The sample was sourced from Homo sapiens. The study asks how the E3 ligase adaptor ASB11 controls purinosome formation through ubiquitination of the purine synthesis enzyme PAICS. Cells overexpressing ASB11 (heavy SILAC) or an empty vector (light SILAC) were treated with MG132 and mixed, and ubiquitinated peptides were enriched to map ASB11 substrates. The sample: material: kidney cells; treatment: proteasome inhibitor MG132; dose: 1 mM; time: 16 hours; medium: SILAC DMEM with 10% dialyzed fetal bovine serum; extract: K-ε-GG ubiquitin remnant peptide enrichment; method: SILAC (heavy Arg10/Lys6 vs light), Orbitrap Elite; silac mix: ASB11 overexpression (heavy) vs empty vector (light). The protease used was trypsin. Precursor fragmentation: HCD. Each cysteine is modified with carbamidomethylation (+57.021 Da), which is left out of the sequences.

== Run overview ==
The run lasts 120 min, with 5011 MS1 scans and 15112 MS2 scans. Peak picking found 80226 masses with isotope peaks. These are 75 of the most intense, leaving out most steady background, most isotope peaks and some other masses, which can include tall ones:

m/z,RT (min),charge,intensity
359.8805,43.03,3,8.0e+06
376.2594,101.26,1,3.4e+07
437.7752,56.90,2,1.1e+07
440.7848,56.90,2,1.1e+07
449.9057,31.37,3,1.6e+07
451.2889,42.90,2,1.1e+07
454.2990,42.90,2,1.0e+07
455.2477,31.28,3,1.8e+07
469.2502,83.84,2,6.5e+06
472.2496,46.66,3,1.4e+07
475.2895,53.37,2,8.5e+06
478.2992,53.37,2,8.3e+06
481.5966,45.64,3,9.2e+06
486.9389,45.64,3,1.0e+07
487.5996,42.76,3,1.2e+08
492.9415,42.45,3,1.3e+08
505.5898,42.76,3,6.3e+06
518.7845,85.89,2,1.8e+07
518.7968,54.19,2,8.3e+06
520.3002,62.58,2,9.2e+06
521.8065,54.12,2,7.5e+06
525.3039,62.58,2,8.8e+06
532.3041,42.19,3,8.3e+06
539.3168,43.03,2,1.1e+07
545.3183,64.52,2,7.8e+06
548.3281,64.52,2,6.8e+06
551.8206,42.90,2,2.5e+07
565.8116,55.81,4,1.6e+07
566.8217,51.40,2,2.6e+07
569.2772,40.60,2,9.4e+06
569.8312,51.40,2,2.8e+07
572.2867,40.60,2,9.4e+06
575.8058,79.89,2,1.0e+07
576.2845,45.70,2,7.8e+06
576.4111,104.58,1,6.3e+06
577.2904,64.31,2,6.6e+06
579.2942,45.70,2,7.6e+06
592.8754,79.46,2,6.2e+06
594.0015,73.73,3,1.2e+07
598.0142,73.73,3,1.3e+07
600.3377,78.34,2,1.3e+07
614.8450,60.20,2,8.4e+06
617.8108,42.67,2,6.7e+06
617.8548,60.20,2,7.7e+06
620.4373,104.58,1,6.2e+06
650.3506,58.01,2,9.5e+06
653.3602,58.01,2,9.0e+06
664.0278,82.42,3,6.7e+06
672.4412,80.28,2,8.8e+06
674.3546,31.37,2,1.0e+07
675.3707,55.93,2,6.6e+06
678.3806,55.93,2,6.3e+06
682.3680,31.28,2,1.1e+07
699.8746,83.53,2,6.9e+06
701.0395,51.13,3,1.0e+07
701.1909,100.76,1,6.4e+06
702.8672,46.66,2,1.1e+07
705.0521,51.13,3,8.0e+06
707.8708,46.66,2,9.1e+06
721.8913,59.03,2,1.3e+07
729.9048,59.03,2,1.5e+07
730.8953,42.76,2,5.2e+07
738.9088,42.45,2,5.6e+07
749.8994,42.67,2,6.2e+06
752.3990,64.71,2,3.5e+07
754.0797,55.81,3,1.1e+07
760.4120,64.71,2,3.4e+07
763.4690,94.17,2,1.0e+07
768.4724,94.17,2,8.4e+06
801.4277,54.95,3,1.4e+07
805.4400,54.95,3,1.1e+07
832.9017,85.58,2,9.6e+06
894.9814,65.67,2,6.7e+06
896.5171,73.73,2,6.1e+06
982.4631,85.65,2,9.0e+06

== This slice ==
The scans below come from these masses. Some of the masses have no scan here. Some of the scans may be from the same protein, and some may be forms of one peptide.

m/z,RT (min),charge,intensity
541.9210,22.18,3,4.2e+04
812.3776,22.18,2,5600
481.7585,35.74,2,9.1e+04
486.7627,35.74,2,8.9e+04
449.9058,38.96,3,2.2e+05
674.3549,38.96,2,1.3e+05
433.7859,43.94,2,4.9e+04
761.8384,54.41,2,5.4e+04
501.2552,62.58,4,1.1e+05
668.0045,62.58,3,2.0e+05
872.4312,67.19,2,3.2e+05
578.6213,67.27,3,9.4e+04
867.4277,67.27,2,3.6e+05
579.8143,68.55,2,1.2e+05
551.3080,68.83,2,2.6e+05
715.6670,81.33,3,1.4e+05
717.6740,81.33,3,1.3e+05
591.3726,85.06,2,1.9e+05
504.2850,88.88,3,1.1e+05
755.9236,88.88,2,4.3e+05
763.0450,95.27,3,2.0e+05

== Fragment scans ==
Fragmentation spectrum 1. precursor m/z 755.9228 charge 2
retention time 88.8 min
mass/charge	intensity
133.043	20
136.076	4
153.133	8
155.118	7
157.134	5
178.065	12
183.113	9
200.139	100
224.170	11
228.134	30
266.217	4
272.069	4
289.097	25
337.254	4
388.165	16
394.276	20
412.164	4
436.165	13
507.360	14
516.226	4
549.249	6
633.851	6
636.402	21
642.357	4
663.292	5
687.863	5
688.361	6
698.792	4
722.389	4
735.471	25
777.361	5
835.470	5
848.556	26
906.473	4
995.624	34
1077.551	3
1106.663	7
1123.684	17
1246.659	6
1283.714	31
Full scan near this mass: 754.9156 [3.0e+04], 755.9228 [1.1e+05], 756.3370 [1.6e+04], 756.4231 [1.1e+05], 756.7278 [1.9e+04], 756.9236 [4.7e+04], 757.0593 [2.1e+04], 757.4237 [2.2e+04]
Proposed peptide: NICQFLVEIGLAK[Label:13C(6)] - 0.99
From: Eukaryotic translation initiation factor 1 (EIF1, P41567)
Fragment assignments: imm(C(cam)) at 133.04 | y1 at 153.13 | a2 at 200.14 | y2 at 224.17 | b2 at 228.13 | internal CQ at 289.10 | y3 at 337.25 | b3 at 388.17 | y4 at 394.28 | internal CQF at 436.17 | y5 at 507.36 | b4 at 516.23 | internal ICQF at 549.25 | y11-NH3 2+ at 633.85 | y6 at 636.40 | y11 2+ at 642.36 | b5 at 663.29 | y7 at 735.47 | y8 at 848.56 | y9 at 995.62 | y10-NH3 at 1106.66 | y10 at 1123.68 | y11 at 1283.71

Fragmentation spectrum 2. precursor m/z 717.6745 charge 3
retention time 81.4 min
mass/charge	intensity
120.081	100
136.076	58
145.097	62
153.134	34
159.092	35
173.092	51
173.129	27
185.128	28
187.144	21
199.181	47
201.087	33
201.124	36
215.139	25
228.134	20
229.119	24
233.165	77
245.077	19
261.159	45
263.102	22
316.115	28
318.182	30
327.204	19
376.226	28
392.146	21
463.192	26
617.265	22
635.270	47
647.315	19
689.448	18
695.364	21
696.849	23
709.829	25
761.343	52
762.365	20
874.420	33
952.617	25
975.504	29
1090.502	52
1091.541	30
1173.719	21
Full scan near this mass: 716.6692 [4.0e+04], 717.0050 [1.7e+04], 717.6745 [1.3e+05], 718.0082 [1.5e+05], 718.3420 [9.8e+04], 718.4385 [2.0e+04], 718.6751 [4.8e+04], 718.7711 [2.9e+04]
Proposed peptide: TAFDEAIAELDTLNEDSYK[Label:13C(6)] - 0.90
From: 14-3-3 protein theta (YWHAQ, P27348)
Fragment assignments: imm(F) at 120.08 | imm(Y) at 136.08 | a2 at 145.10 | y1 at 153.13 | b2 at 173.09 | internal AI at 185.13 | internal TL-CO at 187.14 | internal EA at 201.09 | internal LD-CO at 201.12 | internal TL at 215.14 | internal LN at 228.13 | internal LD at 229.12 | internal DE at 245.08 | internal FD at 263.10 | internal DEA at 316.12 | internal FDE at 392.15 | b6-H2O at 617.27 | b6 at 635.27 | y6 at 761.34 | y7 at 874.42 | y9 at 1090.50

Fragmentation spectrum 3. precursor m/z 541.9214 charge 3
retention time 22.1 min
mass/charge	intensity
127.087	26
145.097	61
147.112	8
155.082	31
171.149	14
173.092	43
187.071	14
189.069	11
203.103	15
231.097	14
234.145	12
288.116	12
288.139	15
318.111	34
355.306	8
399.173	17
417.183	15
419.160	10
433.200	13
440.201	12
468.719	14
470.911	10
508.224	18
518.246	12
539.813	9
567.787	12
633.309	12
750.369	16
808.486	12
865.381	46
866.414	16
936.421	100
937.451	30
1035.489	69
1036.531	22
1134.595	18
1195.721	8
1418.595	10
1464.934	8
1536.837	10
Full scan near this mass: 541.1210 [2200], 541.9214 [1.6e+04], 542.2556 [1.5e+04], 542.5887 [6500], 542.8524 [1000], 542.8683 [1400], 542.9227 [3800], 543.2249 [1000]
Proposed peptide: ATEGMVVADK[GG]NCSK - 0.98
From: Proteasome subunit beta type-7 (PSMB7, Q99436)
Fragment assignments: a2 at 145.10 | y1 at 147.11 | b2-H2O at 155.08 | b2 at 173.09 | internal EG at 187.07 | internal GM at 189.07 | internal TE-CO at 203.10 | internal TE at 231.10 | y2 at 234.15 | internal TEG at 288.12 | internal GMV at 288.14 | internal EGM at 318.11 | internal EGMV at 417.18 | internal TEGM at 419.16 | y6 2+ at 433.20 | y7 2+ at 468.72 | y4 at 508.22 | y8 2+ at 518.25 | y9 2+ at 567.79 | y10 2+ at 633.31 | y5 at 750.37 | y6 at 865.38 | y7 at 936.42 | y8 at 1035.49 | y9 at 1134.60

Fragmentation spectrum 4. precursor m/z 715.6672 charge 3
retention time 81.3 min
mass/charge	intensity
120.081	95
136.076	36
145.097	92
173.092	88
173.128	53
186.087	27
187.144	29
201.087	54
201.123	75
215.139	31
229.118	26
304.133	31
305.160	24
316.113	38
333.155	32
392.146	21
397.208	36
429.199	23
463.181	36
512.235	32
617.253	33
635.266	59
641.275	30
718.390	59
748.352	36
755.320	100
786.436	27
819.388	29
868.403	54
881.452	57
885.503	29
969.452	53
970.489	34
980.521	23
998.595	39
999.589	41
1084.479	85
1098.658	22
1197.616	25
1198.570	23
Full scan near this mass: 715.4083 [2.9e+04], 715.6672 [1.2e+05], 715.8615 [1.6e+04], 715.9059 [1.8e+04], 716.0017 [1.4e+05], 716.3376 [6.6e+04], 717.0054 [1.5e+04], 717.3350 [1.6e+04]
Relative to scan 2, the neutral mass is about 6.02 Da lighter. Shared peaks include that scan's b2 and b6. Shifted by that mass: that scan's y6 to 755.32, y7 to 868.40, y9 to 1084.48.
Proposed peptide: TAFDEAIAELDTLNEDSYK - 0.99
From: 14-3-3 protein theta (YWHAQ, P27348)
Fragment assignments: imm(F) at 120.08 | imm(Y) at 136.08 | a2 at 145.10 | b2 at 173.09 | internal TL-CO at 187.14 | internal EA at 201.09 | internal LD-CO at 201.12 | internal TL at 215.14 | internal LD at 229.12 | internal DEA at 316.11 | internal FDE at 392.15 | y3 at 397.21 | internal DEAI at 429.20 | internal AFDE at 463.18 | y4 at 512.24 | b6-H2O at 617.25 | b6 at 635.27 | y5 at 641.28 | b7 at 748.35 | y6 at 755.32 | b8 at 819.39 | y7 at 868.40 | y8 at 969.45 | y9 at 1084.48

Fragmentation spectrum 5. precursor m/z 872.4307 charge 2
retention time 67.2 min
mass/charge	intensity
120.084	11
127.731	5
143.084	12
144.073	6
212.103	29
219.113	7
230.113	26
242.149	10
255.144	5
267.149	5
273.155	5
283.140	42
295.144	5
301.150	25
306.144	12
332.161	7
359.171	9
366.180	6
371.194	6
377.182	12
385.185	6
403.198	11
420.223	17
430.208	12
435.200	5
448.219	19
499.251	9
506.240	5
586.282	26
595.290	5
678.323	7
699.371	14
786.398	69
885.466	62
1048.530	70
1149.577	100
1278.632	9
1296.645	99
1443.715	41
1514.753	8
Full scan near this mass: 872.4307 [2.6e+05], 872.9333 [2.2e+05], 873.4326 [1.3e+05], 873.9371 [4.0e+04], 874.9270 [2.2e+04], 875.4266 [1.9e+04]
Proposed peptide: AASAFFTYVSLSQEGR[Label:13C(6)15N(4)] - 0.99
From: Cytosolic acyl coenzyme A thioester hydrolase (ACOT7, O00154)
Fragment assignments: b3-H2O at 212.10 | internal AF at 219.11 | b3 at 230.11 | y2 at 242.15 | internal FF-CO at 267.15 | a4 at 273.16 | b4-H2O at 283.14 | internal FF at 295.14 | b4 at 301.15 | internal SAF at 306.14 | internal AFF at 366.18 | y3 at 371.19 | internal ASAF at 377.18 | a5 at 420.22 | b5-H2O at 430.21 | b5 at 448.22 | y4 at 499.25 | y5 at 586.28 | b6 at 595.29 | b7-H2O at 678.32 | y6 at 699.37 | y7 at 786.40 | y8 at 885.47 | y9 at 1048.53 | y10 at 1149.58 | y11-H2O at 1278.63 | y11 at 1296.65 | y12 at 1443.72 | y13 at 1514.75

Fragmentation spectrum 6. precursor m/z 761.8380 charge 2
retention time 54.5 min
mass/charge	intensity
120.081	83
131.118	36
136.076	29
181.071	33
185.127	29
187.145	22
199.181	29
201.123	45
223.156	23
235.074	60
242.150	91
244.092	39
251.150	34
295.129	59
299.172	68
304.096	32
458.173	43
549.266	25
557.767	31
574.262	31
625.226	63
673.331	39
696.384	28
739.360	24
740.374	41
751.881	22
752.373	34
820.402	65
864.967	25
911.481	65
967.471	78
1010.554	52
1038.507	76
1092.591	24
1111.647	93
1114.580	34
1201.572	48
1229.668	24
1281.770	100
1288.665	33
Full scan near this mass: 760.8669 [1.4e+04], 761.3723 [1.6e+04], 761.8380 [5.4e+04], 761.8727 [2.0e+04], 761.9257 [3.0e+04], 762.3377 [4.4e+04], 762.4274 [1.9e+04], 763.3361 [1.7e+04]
Proposed peptide: M[Oxidation]SSYAFFVQTCR[Label:13C(6)15N(4)] - 0.99
From: High mobility group protein B1 (HMGB1, P09429) (or a close relative)
Fragment assignments: imm(F) at 120.08 | imm(Y) at 136.08 | y1 at 185.13 | b2 at 235.07 | b3-H2O at 304.10 | y4 at 574.26 | y5 at 673.33 | y6 at 820.40 | y7 at 967.47 | y8 at 1038.51 | y9 at 1201.57

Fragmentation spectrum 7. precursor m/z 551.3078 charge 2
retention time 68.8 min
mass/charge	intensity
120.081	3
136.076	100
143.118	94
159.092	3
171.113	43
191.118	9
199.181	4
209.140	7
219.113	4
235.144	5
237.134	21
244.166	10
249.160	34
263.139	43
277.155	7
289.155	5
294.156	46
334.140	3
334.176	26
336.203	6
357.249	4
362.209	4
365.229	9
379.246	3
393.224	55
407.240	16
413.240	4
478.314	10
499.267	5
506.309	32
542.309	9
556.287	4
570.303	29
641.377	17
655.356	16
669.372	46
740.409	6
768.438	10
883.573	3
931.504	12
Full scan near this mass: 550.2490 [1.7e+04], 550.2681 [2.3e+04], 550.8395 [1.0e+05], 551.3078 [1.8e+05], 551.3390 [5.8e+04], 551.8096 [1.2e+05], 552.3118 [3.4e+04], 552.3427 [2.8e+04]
Proposed peptide: AVYIGVHVPF - 0.99
From: Sodium bicarbonate cotransporter 3 (SLC4A7, Q9Y6M7)
Fragment assignments: imm(F) at 120.08 | imm(Y) at 136.08 | a2 at 143.12 | b2 at 171.11 | internal VH-CO at 209.14 | internal VH at 237.13 | internal YI-CO at 249.16 | y2 at 263.14 | internal YI at 277.16 | internal GVH at 294.16 | b3 at 334.18 | internal VHV at 336.20 | y3 at 362.21 | internal GVHV at 393.22 | internal IGVH at 407.24 | y4 at 499.27 | parent-H2O 2+ at 542.31 | y6 at 655.36 | b7 at 740.41 | y7 at 768.44 | y8 at 931.50

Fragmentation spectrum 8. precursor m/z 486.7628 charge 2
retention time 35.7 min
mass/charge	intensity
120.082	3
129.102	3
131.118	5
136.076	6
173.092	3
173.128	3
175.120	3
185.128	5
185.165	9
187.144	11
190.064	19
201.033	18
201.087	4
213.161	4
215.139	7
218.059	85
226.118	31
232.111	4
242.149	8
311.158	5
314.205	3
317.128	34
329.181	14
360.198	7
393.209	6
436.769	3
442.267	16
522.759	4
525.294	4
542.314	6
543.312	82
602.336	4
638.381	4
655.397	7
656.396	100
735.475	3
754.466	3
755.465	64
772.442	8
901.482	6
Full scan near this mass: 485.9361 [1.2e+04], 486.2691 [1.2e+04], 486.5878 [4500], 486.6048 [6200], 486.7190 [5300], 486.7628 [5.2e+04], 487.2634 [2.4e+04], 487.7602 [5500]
Proposed peptide: GCVITISGR[Label:13C(6)15N(4)] - 0.99
From: Cytosolic acyl coenzyme A thioester hydrolase (ACOT7, O00154)
Fragment assignments: y1 at 185.13 | internal VI-CO at 185.17 | internal IT-CO at 187.14 | a2 at 190.06 | internal VI at 213.16 | internal IT at 215.14 | b2 at 218.06 | y2 at 242.15 | internal VIT at 314.21 | b3 at 317.13 | y3 at 329.18 | y4 at 442.27 | y5 at 543.31 | y6-H2O at 638.38 | y6 at 656.40 | y7 at 755.47

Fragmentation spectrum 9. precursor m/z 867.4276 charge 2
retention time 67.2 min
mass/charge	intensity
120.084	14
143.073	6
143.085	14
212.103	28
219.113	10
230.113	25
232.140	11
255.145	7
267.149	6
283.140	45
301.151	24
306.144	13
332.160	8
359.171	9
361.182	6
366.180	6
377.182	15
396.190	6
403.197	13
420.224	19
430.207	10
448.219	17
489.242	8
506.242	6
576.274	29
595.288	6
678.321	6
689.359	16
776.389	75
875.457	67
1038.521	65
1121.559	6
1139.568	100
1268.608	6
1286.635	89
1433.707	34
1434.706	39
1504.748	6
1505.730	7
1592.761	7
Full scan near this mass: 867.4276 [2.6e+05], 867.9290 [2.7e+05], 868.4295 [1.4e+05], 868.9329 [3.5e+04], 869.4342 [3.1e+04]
Relative to scan 5, the neutral mass is about 10.01 Da lighter. Recurring here: that scan's b3, b4, b5 and b6. Shifted by that mass: scan 5's y2 to 232.14, y3 to 361.18, y4 to 489.24, y5 to 576.27, y6 to 689.36.
Proposed peptide: AASAFFTYVSLSQEGR - 0.99
From: Cytosolic acyl coenzyme A thioester hydrolase (ACOT7, O00154)
Fragment assignments: b3-H2O at 212.10 | internal AF at 219.11 | b3 at 230.11 | y2 at 232.14 | b4-H2O at 283.14 | b4 at 301.15 | internal SAF at 306.14 | y3 at 361.18 | internal AFF at 366.18 | internal ASAF at 377.18 | internal FFT at 396.19 | a5 at 420.22 | b5-H2O at 430.21 | b5 at 448.22 | y4 at 489.24 | y5 at 576.27 | b6 at 595.29 | b7-H2O at 678.32 | y6 at 689.36 | y7 at 776.39 | y8 at 875.46 | y9 at 1038.52 | y10-H2O at 1121.56 | y10 at 1139.57 | y11 at 1286.64 | y12 at 1433.71 | y12 iso1 at 1434.71 | y13 at 1504.75 | y13 iso1 at 1505.73

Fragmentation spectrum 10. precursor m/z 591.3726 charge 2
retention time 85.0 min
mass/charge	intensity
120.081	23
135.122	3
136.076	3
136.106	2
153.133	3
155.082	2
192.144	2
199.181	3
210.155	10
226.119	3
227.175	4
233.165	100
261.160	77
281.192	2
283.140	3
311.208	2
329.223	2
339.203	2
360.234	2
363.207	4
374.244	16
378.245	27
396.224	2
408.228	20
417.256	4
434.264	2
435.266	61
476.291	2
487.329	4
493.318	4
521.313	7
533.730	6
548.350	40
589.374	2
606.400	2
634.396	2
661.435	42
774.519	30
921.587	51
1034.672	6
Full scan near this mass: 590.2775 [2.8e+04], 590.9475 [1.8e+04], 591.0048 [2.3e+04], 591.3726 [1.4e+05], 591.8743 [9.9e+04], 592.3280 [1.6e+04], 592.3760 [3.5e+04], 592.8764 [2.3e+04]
Proposed peptide: FLFLLLGPAGK[Label:13C(6)] - 0.99
From: Sodium bicarbonate cotransporter 3 (SLC4A7, Q9Y6M7)
Fragment assignments: imm(F) at 120.08 | y1-H2O at 135.12 | y1-NH3 at 136.11 | y1 at 153.13 | internal GP at 155.08 | y2-H2O at 192.14 | internal LL-CO at 199.18 | y2 at 210.16 | internal GPA at 226.12 | internal LL at 227.18 | a2 at 233.17 | b2 at 261.16 | y3 at 281.19 | internal GPAG at 283.14 | internal LGPA at 339.20 | y4-H2O at 360.23 | internal LFL at 374.24 | y4 at 378.25 | b3 at 408.23 | y5 at 435.27 | internal LFLL at 487.33 | a4 at 493.32 | b4 at 521.31 | y6 at 548.35 | a5 at 606.40 | b5 at 634.40 | y7 at 661.44 | y8 at 774.52 | y9 at 921.59 | y10 at 1034.67

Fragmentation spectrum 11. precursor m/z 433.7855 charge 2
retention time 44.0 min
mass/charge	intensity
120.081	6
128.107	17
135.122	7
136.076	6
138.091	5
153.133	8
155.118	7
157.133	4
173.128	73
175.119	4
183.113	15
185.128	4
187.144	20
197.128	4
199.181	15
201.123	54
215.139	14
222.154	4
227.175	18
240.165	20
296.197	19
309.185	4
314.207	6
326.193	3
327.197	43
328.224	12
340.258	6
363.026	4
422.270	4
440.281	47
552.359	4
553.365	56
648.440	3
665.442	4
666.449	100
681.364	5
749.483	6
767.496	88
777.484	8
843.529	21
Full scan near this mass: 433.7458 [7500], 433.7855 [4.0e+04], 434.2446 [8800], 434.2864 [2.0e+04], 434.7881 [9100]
Proposed peptide: VTLLLSSK[Label:13C(6)] - 0.99
From: RNA-binding protein 12 (RBM12, Q9NTZ6)
Fragment assignments: y1-H2O at 135.12 | y1 at 153.13 | a2 at 173.13 | b2-H2O at 183.11 | internal TL-CO at 187.14 | internal TL-H2O at 197.13 | internal LL-CO at 199.18 | b2 at 201.12 | internal TL at 215.14 | y2-H2O at 222.15 | internal LL at 227.18 | y2 at 240.17 | b3-H2O at 296.20 | y3-H2O at 309.19 | b3 at 314.21 | y3 at 327.20 | internal TLL at 328.22 | internal LLL at 340.26 | y4-H2O at 422.27 | y4 at 440.28 | y5 at 553.37 | y6-H2O at 648.44 | y6 at 666.45 | y7-H2O at 749.48 | y7 at 767.50

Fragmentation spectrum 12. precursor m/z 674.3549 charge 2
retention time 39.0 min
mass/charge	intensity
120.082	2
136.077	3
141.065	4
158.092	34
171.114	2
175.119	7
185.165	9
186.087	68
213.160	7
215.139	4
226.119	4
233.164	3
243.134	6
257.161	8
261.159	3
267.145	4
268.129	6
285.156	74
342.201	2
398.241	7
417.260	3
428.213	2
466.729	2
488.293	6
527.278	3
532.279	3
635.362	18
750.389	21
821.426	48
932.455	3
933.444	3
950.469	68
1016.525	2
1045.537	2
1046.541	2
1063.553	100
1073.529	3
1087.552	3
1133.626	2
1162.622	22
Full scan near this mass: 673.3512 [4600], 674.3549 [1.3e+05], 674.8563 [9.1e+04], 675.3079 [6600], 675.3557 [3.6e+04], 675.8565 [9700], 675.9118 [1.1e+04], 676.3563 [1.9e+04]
Proposed peptide: NAVLEADFAK[GG]R - 0.99
From: Proteasome subunit beta type-7 (PSMB7, Q99436)
Fragment assignments: imm(F) at 120.08 | a2 at 158.09 | internal AV at 171.11 | y1 at 175.12 | internal VL-CO at 185.17 | b2 at 186.09 | internal VL at 213.16 | internal LE-CO at 215.14 | internal LE at 243.13 | a3 at 257.16 | b3-H2O at 267.15 | b3-NH3 at 268.13 | b3 at 285.16 | internal VLE at 342.20 | b4 at 398.24 | y2 at 417.26 | y7-H2O 2+ at 466.73 | y3 at 488.29 | b5 at 527.28 | y8 2+ at 532.28 | y4 at 635.36 | y5 at 750.39 | y6 at 821.43 | y7-H2O at 932.46 | y7-NH3 at 933.44 | y7 at 950.47 | y8-H2O at 1045.54 | y8-H2O iso1 at 1046.54 | y8 at 1063.55 | y9 at 1162.62

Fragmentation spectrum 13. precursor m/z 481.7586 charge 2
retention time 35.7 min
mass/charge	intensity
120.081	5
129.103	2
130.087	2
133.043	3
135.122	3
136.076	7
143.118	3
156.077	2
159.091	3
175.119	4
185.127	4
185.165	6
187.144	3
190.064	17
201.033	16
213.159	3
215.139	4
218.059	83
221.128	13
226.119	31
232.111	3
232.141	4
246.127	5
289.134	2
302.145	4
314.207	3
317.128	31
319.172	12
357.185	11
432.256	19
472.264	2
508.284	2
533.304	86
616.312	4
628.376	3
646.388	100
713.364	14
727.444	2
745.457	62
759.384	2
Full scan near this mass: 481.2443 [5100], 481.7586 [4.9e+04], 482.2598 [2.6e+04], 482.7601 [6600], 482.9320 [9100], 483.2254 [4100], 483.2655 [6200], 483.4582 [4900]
Relative to scan 8, this peptide measures about 10.01 Da lighter. Recurring here: scan 8's b2 and b3. Shifted by that mass: that scan's y1 to 175.12, y2 to 232.14, y3 to 319.17, y4 to 432.26, y5 to 533.30.
Proposed peptide: GCVITISGR - 0.99
From: Cytosolic acyl coenzyme A thioester hydrolase (ACOT7, O00154)
Fragment assignments: imm(C(cam)) at 133.04 | y1 at 175.12 | internal VI-CO at 185.17 | internal IT-CO at 187.14 | a2 at 190.06 | internal VI at 213.16 | internal IT at 215.14 | b2 at 218.06 | y2 at 232.14 | a3 at 289.13 | y3-NH3 at 302.15 | internal VIT at 314.21 | b3 at 317.13 | y3 at 319.17 | y4 at 432.26 | y5 at 533.30 | y6-H2O at 628.38 | y6 at 646.39 | b7-H2O at 713.36 | y7-H2O at 727.44 | y7 at 745.46

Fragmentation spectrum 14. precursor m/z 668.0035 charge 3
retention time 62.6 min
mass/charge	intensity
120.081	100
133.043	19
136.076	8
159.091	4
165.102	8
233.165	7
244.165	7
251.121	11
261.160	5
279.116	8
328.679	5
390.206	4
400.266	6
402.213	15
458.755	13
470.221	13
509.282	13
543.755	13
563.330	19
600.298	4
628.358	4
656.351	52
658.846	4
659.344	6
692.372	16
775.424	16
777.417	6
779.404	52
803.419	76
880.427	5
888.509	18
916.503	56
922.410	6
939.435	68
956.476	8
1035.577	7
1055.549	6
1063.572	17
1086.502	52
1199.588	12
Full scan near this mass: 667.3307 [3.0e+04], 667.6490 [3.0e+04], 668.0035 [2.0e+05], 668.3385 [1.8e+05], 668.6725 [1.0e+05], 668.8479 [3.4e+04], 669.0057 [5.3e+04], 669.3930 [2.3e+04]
Proposed peptide: RPPSAFFLFCSEYRPK - 0.99
From: High mobility group protein B1 (HMGB1, P09429)
Fragment assignments: imm(F) at 120.08 | imm(C(cam)) at 133.04 | imm(Y) at 136.08 | internal FL-CO at 233.17 | y2 at 244.17 | internal FL at 261.16 | b6 2+ at 328.68 | y6 2+ at 390.21 | y3 at 400.27 | b7 2+ at 402.21 | b8 2+ at 458.76 | y7 2+ at 470.22 | b5 at 509.28 | y8 2+ at 543.76 | y4 at 563.33 | y9 2+ at 600.30 | a6 at 628.36 | b6 at 656.35 | y5 at 692.37 | a7 at 775.42 | y6 at 779.40 | b7 at 803.42 | a8 at 888.51 | b8 at 916.50 | y7-NH3 at 922.41 | y7 at 939.44 | a9 at 1035.58 | b9 at 1063.57 | y8 at 1086.50 | y9 at 1199.59

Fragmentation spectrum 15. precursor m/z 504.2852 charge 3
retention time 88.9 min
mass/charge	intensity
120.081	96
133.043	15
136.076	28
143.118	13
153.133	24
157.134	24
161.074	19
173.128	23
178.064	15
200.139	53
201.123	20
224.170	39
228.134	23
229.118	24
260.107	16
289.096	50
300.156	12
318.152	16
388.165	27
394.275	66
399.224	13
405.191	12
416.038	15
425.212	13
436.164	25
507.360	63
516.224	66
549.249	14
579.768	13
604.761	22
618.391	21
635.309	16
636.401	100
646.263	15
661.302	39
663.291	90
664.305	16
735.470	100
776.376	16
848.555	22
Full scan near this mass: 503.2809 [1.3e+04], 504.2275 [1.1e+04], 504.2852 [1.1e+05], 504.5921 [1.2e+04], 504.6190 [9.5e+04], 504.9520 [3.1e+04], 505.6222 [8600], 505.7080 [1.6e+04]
Same neutral mass as scan 1, at another charge and at about the same time. The peaks in common include that scan's b5, y1, y2, y4, y5, y6, y7 and y8.
Proposed peptide: NICQFLVEIGLAK[Label:13C(6)] - 0.99
From: Eukaryotic translation initiation factor 1 (EIF1, P41567)
Fragment assignments: imm(F) at 120.08 | imm(C(cam)) at 133.04 | y1 at 153.13 | a2 at 200.14 | internal VE-CO at 201.12 | y2 at 224.17 | b2 at 228.13 | internal VE at 229.12 | internal CQ at 289.10 | internal EIG at 300.16 | b3 at 388.17 | y4 at 394.28 | internal VEIG at 399.22 | internal CQF at 436.16 | y5 at 507.36 | b4 at 516.22 | internal ICQF at 549.25 | y6-H2O at 618.39 | y6 at 636.40 | b5-NH3 at 646.26 | b5 at 663.29 | b5 iso1 at 664.31 | y7 at 735.47 | b6 at 776.38 | y8 at 848.56

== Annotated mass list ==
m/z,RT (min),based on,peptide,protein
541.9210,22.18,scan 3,ATEGMVVADK[GG]NCSK,PSMB7
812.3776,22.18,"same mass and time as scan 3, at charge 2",ATEGMVVADK[GG]NCSK,PSMB7
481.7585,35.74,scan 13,GCVITISGR,ACOT7
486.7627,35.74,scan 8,GCVITISGR[Label:13C(6)15N(4)],ACOT7
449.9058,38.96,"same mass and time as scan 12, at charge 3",NAVLEADFAK[GG]R,PSMB7
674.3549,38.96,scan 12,NAVLEADFAK[GG]R,PSMB7
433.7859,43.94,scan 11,VTLLLSSK[Label:13C(6)],RBM12
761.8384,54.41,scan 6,M[Oxidation]SSYAFFVQTCR[Label:13C(6)15N(4)],HMGB1 (or a close relative)
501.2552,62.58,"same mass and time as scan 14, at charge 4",RPPSAFFLFCSEYRPK,HMGB1
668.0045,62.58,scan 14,RPPSAFFLFCSEYRPK,HMGB1
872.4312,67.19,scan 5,AASAFFTYVSLSQEGR[Label:13C(6)15N(4)],ACOT7
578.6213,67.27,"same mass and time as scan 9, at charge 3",AASAFFTYVSLSQEGR,ACOT7
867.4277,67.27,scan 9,AASAFFTYVSLSQEGR,ACOT7
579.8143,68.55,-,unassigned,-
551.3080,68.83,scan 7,AVYIGVHVPF,SLC4A7
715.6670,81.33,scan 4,TAFDEAIAELDTLNEDSYK,YWHAQ
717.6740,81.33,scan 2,TAFDEAIAELDTLNEDSYK[Label:13C(6)],YWHAQ
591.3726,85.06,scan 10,FLFLLLGPAGK[Label:13C(6)],SLC4A7
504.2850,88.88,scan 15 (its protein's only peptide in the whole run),NICQFLVEIGLAK[Label:13C(6)],EIF1 (rests on one peptide)
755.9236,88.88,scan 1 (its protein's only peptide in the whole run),NICQFLVEIGLAK[Label:13C(6)],EIF1 (rests on one peptide)
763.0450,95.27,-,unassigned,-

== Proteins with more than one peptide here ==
- Scans 3 and 12: 2 peptides of Proteasome subunit beta type-7 (PSMB7, Q99436). These scans cover residues 22-32 and 63-76 of its 277 residues.
- Scans 5, 8, 9 and 13: 2 peptides of Cytosolic acyl coenzyme A thioester hydrolase (ACOT7, O00154). These scans cover residues 287-295 and 325-340 of its 380 residues.
- Scans 6 and 14: 2 peptides of High mobility group protein B1 (HMGB1, P09429). These scans cover residues 13-24 and 97-112 of its 215 residues. 1 of the peptides could also come from a close relative.
- Scans 7 and 10: 2 peptides of Sodium bicarbonate cotransporter 3 (SLC4A7, Q9Y6M7). These scans cover residues 42-51 and 467-477 of its 1214 residues.